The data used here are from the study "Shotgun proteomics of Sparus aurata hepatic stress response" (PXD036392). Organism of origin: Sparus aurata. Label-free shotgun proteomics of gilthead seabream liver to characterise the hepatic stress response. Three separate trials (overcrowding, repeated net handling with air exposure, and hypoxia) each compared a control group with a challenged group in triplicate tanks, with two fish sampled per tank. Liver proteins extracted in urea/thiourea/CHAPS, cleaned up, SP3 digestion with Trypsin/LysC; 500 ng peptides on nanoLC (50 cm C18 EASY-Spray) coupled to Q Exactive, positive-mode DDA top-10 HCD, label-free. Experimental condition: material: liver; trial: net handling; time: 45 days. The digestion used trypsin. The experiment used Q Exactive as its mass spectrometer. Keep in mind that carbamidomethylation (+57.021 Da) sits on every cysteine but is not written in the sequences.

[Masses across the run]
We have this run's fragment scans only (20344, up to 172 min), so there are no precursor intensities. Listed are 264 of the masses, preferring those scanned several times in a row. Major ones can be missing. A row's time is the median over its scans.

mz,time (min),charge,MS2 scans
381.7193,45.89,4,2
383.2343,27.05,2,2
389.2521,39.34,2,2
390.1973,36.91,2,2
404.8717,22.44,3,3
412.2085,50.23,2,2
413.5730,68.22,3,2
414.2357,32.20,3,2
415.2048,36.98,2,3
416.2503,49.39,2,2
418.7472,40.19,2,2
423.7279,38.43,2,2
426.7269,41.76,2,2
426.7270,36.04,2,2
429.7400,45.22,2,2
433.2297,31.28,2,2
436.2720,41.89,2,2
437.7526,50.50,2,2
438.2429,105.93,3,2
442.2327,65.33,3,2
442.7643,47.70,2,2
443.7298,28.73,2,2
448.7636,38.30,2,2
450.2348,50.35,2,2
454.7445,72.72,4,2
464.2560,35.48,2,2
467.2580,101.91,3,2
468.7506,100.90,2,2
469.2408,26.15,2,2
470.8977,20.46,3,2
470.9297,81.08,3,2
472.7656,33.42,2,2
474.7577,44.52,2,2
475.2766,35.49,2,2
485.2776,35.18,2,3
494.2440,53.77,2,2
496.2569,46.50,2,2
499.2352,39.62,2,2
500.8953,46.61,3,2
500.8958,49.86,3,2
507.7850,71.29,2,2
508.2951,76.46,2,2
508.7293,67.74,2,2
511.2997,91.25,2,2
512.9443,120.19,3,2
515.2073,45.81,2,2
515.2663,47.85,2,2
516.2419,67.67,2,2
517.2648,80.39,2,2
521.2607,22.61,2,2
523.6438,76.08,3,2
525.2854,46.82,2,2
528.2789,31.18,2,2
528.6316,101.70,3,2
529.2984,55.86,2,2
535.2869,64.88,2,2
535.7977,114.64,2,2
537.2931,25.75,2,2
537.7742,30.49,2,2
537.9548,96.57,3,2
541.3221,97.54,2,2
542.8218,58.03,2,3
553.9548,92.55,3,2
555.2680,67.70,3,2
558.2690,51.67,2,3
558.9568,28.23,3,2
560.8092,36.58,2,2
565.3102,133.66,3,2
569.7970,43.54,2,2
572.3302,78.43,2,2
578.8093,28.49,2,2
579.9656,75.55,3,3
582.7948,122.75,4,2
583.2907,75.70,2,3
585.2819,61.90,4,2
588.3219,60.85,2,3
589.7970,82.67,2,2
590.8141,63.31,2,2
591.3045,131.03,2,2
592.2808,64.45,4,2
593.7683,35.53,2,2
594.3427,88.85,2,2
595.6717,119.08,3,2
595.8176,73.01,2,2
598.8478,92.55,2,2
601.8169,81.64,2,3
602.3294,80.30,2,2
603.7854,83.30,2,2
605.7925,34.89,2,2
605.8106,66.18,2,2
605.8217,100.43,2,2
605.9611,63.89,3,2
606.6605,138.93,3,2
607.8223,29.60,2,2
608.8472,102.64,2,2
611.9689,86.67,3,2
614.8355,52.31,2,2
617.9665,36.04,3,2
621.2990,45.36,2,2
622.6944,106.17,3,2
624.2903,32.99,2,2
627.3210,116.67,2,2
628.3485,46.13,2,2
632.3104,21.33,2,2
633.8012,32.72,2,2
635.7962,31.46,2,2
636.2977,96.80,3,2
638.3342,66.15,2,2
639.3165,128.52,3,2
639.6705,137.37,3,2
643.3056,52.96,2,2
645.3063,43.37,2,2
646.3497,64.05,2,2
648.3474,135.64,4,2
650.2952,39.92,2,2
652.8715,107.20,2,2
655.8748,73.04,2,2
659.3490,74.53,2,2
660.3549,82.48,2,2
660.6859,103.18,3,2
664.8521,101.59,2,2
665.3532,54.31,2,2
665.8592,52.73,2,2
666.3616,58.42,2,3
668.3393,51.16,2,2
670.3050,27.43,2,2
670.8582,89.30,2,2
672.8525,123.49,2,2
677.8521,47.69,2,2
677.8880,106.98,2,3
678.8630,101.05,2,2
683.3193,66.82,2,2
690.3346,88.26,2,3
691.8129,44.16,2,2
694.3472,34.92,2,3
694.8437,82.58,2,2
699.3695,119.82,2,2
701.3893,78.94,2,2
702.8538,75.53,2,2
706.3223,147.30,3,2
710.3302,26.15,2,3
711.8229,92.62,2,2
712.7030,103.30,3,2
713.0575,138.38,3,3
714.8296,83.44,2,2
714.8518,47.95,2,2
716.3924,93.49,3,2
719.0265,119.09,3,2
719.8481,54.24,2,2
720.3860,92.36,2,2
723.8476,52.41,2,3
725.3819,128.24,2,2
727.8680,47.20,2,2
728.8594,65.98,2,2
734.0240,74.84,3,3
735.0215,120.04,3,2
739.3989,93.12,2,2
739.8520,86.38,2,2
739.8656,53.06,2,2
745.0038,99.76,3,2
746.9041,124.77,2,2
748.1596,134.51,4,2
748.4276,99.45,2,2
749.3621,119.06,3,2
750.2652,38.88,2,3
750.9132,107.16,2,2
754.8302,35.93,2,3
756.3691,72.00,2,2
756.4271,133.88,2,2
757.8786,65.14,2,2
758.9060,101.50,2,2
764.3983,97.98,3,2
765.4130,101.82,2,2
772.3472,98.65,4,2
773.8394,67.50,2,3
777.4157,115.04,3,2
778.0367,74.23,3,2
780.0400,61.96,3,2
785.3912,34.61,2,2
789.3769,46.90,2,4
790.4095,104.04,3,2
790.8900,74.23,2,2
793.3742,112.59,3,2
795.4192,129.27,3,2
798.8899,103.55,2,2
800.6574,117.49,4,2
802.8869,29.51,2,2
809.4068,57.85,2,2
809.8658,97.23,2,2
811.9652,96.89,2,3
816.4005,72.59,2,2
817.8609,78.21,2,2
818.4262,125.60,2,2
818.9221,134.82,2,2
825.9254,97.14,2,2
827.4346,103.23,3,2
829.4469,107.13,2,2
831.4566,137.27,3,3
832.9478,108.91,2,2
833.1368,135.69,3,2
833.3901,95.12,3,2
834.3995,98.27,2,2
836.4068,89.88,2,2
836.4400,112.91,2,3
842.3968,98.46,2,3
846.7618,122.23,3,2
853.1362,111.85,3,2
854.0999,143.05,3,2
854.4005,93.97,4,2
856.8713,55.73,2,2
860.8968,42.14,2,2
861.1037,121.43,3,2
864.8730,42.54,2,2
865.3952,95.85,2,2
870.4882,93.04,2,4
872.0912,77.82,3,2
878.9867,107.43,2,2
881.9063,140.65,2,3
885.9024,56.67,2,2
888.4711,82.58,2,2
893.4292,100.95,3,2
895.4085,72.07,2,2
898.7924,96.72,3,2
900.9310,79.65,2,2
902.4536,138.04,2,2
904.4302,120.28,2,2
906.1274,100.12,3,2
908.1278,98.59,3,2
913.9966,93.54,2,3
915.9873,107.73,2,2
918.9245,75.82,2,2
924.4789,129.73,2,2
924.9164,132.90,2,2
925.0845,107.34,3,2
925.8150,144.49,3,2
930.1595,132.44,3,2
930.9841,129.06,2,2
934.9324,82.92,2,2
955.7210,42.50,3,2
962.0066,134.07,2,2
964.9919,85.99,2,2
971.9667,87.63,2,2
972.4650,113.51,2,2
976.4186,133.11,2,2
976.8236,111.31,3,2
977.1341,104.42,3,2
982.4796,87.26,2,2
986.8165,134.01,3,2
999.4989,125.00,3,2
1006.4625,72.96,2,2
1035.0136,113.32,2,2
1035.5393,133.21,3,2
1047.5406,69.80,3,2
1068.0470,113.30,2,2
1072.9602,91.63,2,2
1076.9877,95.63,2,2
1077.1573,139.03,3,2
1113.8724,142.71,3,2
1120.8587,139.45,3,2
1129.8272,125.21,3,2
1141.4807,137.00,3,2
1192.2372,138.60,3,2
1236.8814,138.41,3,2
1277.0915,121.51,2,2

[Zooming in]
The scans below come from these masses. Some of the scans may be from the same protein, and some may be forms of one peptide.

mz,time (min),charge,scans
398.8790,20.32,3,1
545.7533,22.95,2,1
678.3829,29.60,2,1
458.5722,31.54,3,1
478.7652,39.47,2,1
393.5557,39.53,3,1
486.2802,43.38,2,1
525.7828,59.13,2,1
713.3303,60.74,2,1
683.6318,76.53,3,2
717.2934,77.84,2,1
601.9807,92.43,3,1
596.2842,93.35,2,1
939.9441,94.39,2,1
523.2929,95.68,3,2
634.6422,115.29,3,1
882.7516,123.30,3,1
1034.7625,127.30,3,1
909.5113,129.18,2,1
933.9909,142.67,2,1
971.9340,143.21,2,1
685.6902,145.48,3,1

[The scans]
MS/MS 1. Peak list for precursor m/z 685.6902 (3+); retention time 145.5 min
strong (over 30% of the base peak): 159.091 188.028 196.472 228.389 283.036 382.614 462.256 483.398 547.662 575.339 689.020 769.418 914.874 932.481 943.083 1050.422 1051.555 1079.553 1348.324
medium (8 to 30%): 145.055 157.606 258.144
Peptide matches: {"EADRLLAYFWNTLSVEK": 0.90}
Protein: Cytochrome P450 family 8 subfamily B member 1, tandem duplicate 3 (CYP8B1, A0A671Y8T3)
Peak annotations:
mz,ion
159.09,immonium W
258.14,y2-H2O
462.26,y4
575.34,y5
769.42,b7
932.48,b8
1051.56,a9
1079.55,b9

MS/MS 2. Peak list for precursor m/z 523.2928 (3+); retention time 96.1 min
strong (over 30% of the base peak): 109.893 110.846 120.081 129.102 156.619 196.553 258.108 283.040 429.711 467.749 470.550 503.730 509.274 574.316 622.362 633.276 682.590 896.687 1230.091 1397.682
Peptide matches: {"KHGSVIMAAVGEAIGK": 0.60}
Protein: Alpha-2 globin (Q19LH2), if the peptide is right
Peak annotations:
mz,ion
129.10,y1-H2O
509.27,b5
574.32,y6
622.36,b6

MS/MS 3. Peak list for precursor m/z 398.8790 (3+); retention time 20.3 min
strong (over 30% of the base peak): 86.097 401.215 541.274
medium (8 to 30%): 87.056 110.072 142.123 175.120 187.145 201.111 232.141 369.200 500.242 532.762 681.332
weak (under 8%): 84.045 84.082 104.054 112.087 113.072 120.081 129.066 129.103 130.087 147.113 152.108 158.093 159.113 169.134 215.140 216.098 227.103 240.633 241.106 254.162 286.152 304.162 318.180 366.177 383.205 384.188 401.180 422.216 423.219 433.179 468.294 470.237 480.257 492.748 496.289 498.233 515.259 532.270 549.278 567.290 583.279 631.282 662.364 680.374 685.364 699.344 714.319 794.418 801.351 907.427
Peptide matches: {"LPREPSNPER": 0.99}
Protein: Eukaryotic translation initiation factor 4B (EIF4B, A0A671XHA2)
Peak annotations:
mz,ion
84.05,immonium E-H2O
86.10,immonium L/I
87.06,immonium N
112.09,immonium R-NH3
158.09,y1-NH3
175.12,y1
201.11,y3²⁺
227.10,internal-EP
254.16,internal-PR
286.15,y2-H2O
304.16,y2
383.21,y3-H2O
384.19,y3-NH3
401.22,y3
468.29,a4
470.24,internal-REPS
480.26,internal-PREP
492.75,y8²⁺
496.29,b4
498.23,y4-NH3
515.26,y4
532.27,y9-H2O²⁺
532.76,y9-NH3²⁺
541.27,y9²⁺
567.29,internal-PREPS
662.36,b6-H2O
680.37,b6
681.33,y6-H2O
699.34,y6
794.42,b7

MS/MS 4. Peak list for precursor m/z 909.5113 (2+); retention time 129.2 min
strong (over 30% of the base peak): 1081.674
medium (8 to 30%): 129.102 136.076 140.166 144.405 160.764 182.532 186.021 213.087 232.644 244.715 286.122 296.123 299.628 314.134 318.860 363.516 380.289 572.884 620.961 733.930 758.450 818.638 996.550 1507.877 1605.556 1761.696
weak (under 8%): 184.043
Peptide matches: {"YFPDTIPLIGVDALKR": 0.60}
Protein: Kynurenine 3-monooxygenase (KMO, A0A671TRG2), if the peptide is right
Peak annotations:
mz,ion
136.08,immonium Y
296.12,internal-PDT-H2O
314.13,internal-PDT
758.45,y7
1081.67,y10
1507.88,y14

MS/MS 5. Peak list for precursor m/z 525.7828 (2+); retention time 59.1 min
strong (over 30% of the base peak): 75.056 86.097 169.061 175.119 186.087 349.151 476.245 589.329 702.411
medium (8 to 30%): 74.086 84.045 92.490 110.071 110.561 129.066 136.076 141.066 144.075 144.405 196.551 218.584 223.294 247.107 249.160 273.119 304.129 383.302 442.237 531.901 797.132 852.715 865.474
Peptide matches: {"GQYILSVDR": 0.99}
Protein: Kynurenine 3-monooxygenase (KMO, A0A671TRG2)
Peak annotations:
mz,ion
84.05,immonium Q-NH3
86.10,immonium L/I
136.08,immonium Y
169.06,b2-NH3
175.12,y1
186.09,b2
273.12,y2-NH3
349.15,b3
476.25,y4
589.33,y5
702.41,y6
865.47,y7

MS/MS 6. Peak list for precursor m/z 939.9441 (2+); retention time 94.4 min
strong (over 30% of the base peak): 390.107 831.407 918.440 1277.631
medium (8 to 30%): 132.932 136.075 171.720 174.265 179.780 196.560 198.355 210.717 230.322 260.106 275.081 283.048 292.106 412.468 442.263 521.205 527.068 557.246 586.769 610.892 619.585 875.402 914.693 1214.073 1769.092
Peptide matches: {"VCGGDLPYVSPESLEEK": 0.90}
Protein: Atlastin 3 (ATL3, A0A671UMT4)
Peak annotations:
mz,ion
136.08,immonium Y
260.11,b2
275.08,internal-CGG
390.11,internal-CGGD
831.41,y7
918.44,y8
1277.63,y11

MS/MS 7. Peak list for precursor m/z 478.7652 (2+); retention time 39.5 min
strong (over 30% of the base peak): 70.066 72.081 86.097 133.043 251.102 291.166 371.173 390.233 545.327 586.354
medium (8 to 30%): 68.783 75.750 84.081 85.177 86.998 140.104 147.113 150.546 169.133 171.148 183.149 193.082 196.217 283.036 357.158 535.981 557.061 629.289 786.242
Peptide matches: {"CPIPVVSGK": 0.98}
Protein: Fibrinogen beta chain (fgb, A0A671UJ46)
Peak annotations:
mz,ion
70.07,immonium P
72.08,immonium V
84.08,immonium K-NH3
86.10,immonium L/I
133.04,a1
147.11,y1
291.17,y3
371.17,b3
390.23,y4
586.35,y6

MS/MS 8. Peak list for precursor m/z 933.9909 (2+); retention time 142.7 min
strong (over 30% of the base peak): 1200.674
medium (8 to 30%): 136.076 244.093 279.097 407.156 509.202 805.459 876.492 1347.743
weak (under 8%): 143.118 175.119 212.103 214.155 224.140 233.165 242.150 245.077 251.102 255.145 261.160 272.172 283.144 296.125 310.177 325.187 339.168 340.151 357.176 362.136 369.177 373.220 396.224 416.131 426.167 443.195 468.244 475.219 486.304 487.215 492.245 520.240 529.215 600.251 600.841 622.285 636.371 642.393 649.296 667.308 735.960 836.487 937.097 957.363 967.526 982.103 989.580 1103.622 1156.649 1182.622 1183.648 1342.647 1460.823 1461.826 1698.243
Peptide matches: {"YDQLFPNLAYGVLTPR": 0.99}
Protein: Cytochrome P450 family 8 subfamily B member 1, tandem duplicate 3 (CYP8B1, A0A671Y8T3)
Peak annotations:
mz,ion
136.08,immonium Y
175.12,y1
212.10,internal-PN
214.16,internal-QL-CO
233.17,internal-LF-CO
242.15,internal-QL
244.09,internal-DQ
251.10,a2
255.15,y2-NH3
261.16,internal-LF
272.17,y2
279.10,b2
325.19,internal-PNL
357.18,internal-DQL
373.22,y3
396.22,internal-PNLA
407.16,b3
486.30,y4
492.25,a4
520.24,b4
600.84,y11²⁺
642.39,y6
649.30,b5-H2O
667.31,b5
805.46,y7
876.49,y8
989.58,y9
1103.62,y10
1183.65,y11-NH3
1200.67,y11
1347.74,y12
1460.82,y13
1461.83,y13 M+1
Looks chimeric with: GIESVTEMVDANTICNTMTVGGIVYK (3+), giving y2 310.18, y6 636.37, y8 836.49, y9 967.53, y11 1182.62, y12 1342.65

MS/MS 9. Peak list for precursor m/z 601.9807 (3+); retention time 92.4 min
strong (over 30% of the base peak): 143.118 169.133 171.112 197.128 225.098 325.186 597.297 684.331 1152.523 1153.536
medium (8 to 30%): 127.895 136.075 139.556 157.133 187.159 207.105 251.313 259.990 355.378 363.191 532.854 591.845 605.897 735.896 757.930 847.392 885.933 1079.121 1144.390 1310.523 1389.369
Peptide matches: {"GLATIPVSAFYSPEHSK": 0.90}
Protein: Kynurenine--oxoglutarate transaminase 3 (KYAT1, A0A671W3U3)
Peak annotations:
mz,ion
136.08,immonium Y
143.12,a2
171.11,b2
325.19,b4-H2O
597.30,y5
684.33,y6
847.39,y7
1152.52,y10
1153.54,y10 M+1

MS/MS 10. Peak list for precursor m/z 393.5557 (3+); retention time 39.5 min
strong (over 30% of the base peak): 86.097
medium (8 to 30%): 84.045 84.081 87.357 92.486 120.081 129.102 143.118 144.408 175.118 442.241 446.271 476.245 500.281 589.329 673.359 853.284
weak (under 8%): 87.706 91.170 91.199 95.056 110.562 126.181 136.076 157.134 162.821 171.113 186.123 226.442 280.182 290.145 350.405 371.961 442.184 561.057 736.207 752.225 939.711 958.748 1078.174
Compared with scan 5, the neutral mass is about 128.09 Da heavier. Recurring here: scan 5's y1, y4 and y5.
Peptide matches: {"KGQYILSVDR": 0.99}
Protein: Kynurenine 3-monooxygenase (KMO, A0A671TRG2)
Peak annotations:
mz,ion
84.05,immonium Q-NH3
84.08,immonium K-NH3
86.10,immonium L/I
136.08,immonium Y
175.12,y1
186.12,b2
290.15,y2
476.25,y4
589.33,y5

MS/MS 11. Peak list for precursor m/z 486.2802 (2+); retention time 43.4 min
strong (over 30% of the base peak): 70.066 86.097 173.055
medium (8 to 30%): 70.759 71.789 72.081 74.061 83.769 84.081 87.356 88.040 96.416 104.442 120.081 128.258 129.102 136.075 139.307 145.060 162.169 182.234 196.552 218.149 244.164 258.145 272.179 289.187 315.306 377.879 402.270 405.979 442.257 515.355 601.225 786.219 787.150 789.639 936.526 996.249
Peptide matches: {"DGANVIIAAK": 0.99}
Protein: Hydroxysteroid dehydrogenase-like protein 2 (HSDL2, A0A671W370)
Peak annotations:
mz,ion
72.08,immonium V
84.08,immonium K-NH3
86.10,immonium L/I
88.04,a1
129.10,y1-H2O
145.06,a2
173.06,b2
218.15,y2
289.19,y3
402.27,y4
515.36,y5

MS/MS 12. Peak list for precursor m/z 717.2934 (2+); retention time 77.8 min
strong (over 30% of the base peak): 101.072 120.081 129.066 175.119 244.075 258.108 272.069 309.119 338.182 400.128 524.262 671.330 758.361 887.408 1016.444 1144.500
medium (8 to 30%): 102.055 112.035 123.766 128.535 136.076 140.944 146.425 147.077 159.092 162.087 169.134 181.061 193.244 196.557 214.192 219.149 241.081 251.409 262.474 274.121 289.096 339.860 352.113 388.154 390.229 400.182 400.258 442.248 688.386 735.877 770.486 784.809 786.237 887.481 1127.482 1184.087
Peptide matches: {"ECQEESFWYR": 0.99}
Protein: OCIA domain containing 2 (OCIAD2, A0A671YB54)
Peak annotations:
mz,ion
101.07,immonium Q
102.06,a1
120.08,immonium F
136.08,immonium Y
159.09,immonium W
175.12,y1
258.11,internal-QE
272.07,b2-H2O
289.10,internal-CQ
338.18,y2
400.13,b3-H2O
524.26,y3
671.33,y4
758.36,y5
887.41,y6
1016.44,y7
1127.48,y8-NH3
1144.50,y8

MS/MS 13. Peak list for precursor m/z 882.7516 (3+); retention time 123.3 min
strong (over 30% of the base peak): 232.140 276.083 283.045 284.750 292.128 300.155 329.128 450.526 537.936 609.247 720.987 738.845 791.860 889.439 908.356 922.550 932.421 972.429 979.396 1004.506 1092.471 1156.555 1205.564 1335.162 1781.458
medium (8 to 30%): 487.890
Peptide matches: {"LGEVALAYAQAGCHIIAPSDMMDGR": 0.90}
Protein: Delta-aminolevulinic acid dehydratase (ALAD, A0A671XVW2)
Peak annotations:
mz,ion
232.14,y2
300.16,b3
609.25,y5
908.36,y8
979.40,y9
1092.47,y10
1205.56,y11

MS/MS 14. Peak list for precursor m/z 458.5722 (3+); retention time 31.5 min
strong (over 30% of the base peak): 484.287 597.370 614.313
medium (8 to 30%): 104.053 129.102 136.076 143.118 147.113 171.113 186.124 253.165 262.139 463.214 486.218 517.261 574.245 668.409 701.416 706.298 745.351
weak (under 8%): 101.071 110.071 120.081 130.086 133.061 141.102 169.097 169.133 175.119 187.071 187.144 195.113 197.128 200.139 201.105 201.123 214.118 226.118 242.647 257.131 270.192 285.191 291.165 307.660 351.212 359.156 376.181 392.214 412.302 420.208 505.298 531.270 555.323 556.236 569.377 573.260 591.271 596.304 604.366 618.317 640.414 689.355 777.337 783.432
Peptide matches: {"IRVDIADQSNDK": 0.99}
Protein: Eukaryotic translation initiation factor 4B (EIF4B, A0A671XHA2)
Peak annotations:
mz,ion
101.07,immonium Q
129.10,y1-H2O
130.09,y1-NH3
147.11,y1
187.07,internal-AD
242.65,b4²⁺
253.17,b2-NH3
262.14,y2
270.19,b2
359.16,y3-NH3
376.18,y3
463.21,y4
484.29,b4
569.38,a5
573.26,y5-H2O
574.25,y5-NH3
591.27,y5
597.37,b5
640.41,a6
668.41,b6
706.30,y6
777.34,y7
783.43,b7

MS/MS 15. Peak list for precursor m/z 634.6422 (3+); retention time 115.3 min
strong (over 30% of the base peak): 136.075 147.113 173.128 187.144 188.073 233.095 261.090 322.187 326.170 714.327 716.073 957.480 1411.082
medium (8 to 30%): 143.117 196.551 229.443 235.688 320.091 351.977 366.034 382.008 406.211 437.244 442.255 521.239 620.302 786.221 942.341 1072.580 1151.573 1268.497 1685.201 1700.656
Peptide matches: {"METLENNLSHLVDQMK": 0.90}
Protein: Si:ch211-255i20.3 (si:ch211-255i20.3, A0A671Y344)
Peak annotations:
mz,ion
147.11,y1
233.10,a2
261.09,b2
406.21,y3
521.24,y4
620.30,y5
957.48,y8

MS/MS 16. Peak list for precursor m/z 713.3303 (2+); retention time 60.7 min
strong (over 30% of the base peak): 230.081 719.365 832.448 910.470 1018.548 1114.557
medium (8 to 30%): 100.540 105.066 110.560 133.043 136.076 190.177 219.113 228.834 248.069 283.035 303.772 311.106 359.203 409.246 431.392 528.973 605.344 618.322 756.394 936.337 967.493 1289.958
Peptide matches: {"SCCSVLTSELNR": 0.90}
Protein: Glutamate receptor (si:ch211-251b21.1, A0A671XX64)
Peak annotations:
mz,ion
133.04,immonium C(cam)
248.07,b2
618.32,y5
719.37,y6
832.45,y7
1018.55,y9

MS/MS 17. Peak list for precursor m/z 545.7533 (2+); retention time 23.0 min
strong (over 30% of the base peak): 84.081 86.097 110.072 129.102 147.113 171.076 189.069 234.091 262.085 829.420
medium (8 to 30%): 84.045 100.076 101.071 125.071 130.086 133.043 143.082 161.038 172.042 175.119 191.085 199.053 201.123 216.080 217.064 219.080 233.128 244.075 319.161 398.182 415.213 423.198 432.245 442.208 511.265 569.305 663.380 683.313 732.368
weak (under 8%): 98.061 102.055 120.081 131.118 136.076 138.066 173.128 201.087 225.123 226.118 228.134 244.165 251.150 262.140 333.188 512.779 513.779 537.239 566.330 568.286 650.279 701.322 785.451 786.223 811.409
Peptide matches: {"CTPYHIGDK": 0.99}
Protein: Kynurenine 3-monooxygenase (KMO, A0A671TRG2)
Peak annotations:
mz,ion
84.08,immonium K-NH3
86.10,immonium L/I
110.07,immonium H
129.10,y1-H2O
130.09,y1-NH3
133.04,a1
136.08,immonium Y
147.11,y1
234.09,a2
244.08,b2-H2O
251.15,internal-HI
262.09,b2
262.14,y2
319.16,y3
398.18,internal-PYH
415.21,y7²⁺
423.20,internal-HIGD
432.25,y4
511.27,internal-PYHI
537.24,precursor-NH3²⁺
568.29,internal-PYHIG
569.31,y5
683.31,internal-PYHIGD
732.37,y6
811.41,y7-H2O
829.42,y7

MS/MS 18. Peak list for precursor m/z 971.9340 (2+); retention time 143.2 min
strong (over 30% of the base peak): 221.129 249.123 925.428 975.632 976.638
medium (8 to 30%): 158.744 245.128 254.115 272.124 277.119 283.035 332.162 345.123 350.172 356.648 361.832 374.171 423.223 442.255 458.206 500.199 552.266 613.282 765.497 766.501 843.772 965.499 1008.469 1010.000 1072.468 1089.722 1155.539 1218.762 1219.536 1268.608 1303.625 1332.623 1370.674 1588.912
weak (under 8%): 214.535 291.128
Peptide matches: {"TFTCTLFM[Oxidation]PFEEFEK": 0.99}
Protein: Kynurenine 3-monooxygenase (KMO, A0A671TRG2)
Peak annotations:
mz,ion
221.13,a2
249.12,b2
332.16,b3-H2O
350.17,b3
374.17,internal-PFE
423.22,y3
552.27,y4
925.43,y7
1008.47,y8-CH4SO
1072.47,y8
1155.54,y9-CH4SO
1219.54,y9
1332.62,y10

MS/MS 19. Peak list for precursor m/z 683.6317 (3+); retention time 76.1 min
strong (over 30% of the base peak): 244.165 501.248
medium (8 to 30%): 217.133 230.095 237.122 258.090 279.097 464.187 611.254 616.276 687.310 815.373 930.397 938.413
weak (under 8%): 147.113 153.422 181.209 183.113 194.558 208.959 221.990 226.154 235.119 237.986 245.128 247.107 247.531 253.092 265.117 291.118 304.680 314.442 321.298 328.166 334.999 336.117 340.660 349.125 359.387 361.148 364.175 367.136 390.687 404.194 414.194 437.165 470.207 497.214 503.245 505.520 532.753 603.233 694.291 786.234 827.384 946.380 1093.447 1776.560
Peptide matches: {"FPHDNPFTYDGAADPCPK": 0.99}
Protein: Saxitoxin and tetrodotoxin-binding protein 1-like (LOC115577674, A0A671UWA6)
Peak annotations:
mz,ion
147.11,y1
217.13,a2
226.15,y2-H2O
230.10,internal-PC-CO
235.12,internal-PH
237.12,internal-TY-CO
244.17,y2
245.13,b2
247.11,internal-TY-H2O
253.09,internal-HD
258.09,internal-PC
265.12,internal-TY
279.10,internal-YD
336.12,internal-YDG
364.18,b3-H2O
367.14,internal-HDN
404.19,y3
437.17,internal-TYDG
464.19,internal-PHDN
470.21,b8-NH3²⁺
497.21,b4
501.25,y4
611.25,b5
616.28,y5
687.31,y6
815.37,y8
930.40,y9
938.41,b8-H2O
1093.45,y10

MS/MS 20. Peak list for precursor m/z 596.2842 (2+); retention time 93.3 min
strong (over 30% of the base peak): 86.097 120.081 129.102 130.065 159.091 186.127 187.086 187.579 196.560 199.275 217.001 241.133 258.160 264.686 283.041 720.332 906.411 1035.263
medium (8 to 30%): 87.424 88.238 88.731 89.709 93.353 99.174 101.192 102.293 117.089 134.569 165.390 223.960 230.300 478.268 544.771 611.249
Peptide matches: {"WVWDMQQAK": 0.90}
Protein: Cytochrome P450 family 8 subfamily B member 1, tandem duplicate 3 (CYP8B1, A0A671Y8T3)
Peak annotations:
mz,ion
129.10,y1-H2O
159.09,immonium W
258.16,a2
720.33,y6
906.41,y7

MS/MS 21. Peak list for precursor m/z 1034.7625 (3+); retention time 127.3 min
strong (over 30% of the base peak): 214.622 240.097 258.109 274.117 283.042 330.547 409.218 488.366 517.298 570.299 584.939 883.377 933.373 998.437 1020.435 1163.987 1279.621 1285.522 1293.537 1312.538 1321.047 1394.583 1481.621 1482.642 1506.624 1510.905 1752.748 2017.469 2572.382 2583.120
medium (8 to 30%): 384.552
Peptide matches: {"STSWADETDDLEGDVSTSWHTEEDSFR": 0.90}
Protein: Eukaryotic translation initiation factor 4B (EIF4B, A0A671XHA2)
Peak annotations:
mz,ion
258.11,b3-H2O
274.12,internal-SW
409.22,y3
883.38,y7
1020.44,y8
1285.52,y22²⁺
1293.54,y10
1312.54,y23-NH3²⁺
1321.05,y23²⁺
1394.58,y11
1481.62,y12
1752.75,y15

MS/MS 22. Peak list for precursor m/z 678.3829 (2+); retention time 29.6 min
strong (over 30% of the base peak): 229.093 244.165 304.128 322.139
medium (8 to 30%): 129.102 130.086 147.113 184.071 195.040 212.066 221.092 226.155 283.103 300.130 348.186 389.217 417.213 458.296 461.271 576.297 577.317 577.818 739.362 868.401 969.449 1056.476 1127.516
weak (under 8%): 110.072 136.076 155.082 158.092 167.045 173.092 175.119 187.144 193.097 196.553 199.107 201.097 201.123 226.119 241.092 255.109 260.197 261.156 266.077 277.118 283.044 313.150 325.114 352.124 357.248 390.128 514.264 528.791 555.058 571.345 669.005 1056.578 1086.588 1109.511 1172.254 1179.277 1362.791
Peptide matches: no peptide assigned
Seems to contain ions of: NNASTEYDLSNK (2+), giving y1 147.11, b2 229.09, y2 261.16, b3 300.13, y3 348.19, y4 461.27, y5 576.30, y6 739.36, y7 868.40, y8 969.45, y10 1127.52

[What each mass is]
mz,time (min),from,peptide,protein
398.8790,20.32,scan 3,LPREPSNPER,EIF4B
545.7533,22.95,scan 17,CTPYHIGDK,KMO
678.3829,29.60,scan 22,unlabelled,-
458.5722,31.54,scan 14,IRVDIADQSNDK,EIF4B
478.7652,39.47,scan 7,CPIPVVSGK,fgb
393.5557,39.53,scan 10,KGQYILSVDR,KMO
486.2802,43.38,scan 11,DGANVIIAAK,HSDL2
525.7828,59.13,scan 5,GQYILSVDR,KMO
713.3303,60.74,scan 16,SCCSVLTSELNR,si:ch211-251b21.1
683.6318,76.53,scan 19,FPHDNPFTYDGAADPCPK,Saxitoxin and tetrodotoxin-binding protein 1-like (A0A671UWA6)
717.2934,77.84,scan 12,ECQEESFWYR,OCIAD2
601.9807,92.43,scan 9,GLATIPVSAFYSPEHSK,KYAT1
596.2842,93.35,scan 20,WVWDMQQAK,CYP8B1
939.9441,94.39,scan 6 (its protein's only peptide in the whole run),VCGGDLPYVSPESLEEK,ATL3 (rests on one peptide)
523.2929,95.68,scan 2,KHGSVIMAAVGEAIGK (uncertain),"Alpha-2 globin (Q19LH2), if the peptide is right"
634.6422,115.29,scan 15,METLENNLSHLVDQMK,si:ch211-255i20.3
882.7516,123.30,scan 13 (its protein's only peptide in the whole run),LGEVALAYAQAGCHIIAPSDMMDGR,ALAD (rests on one peptide)
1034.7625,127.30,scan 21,STSWADETDDLEGDVSTSWHTEEDSFR,EIF4B
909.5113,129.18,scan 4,YFPDTIPLIGVDALKR (uncertain),"KMO, if the peptide is right"
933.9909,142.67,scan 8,YDQLFPNLAYGVLTPR,CYP8B1
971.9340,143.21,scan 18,TFTCTLFM[Oxidation]PFEEFEK,KMO
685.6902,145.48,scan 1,EADRLLAYFWNTLSVEK,CYP8B1

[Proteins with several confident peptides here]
- Scans 1, 8 and 20: 3 peptides of Cytochrome P450 family 8 subfamily B member 1, tandem duplicate 3 (CYP8B1, A0A671Y8T3). These scans cover residues 216-231, 235-251 and 261-269 of its 509 residues.
- Scans 3, 14 and 21: 3 peptides of Eukaryotic translation initiation factor 4B (EIF4B, A0A671XHA2). These scans cover residues 40-66, 128-137 and 168-179 of its 647 residues.
- Scans 5, 10, 17 and 18: 4 peptides of Kynurenine 3-monooxygenase (KMO, A0A671TRG2). These scans cover residues 105-114, 235-249 and 293-301 of its 471 residues. Scan 4 may belong here too.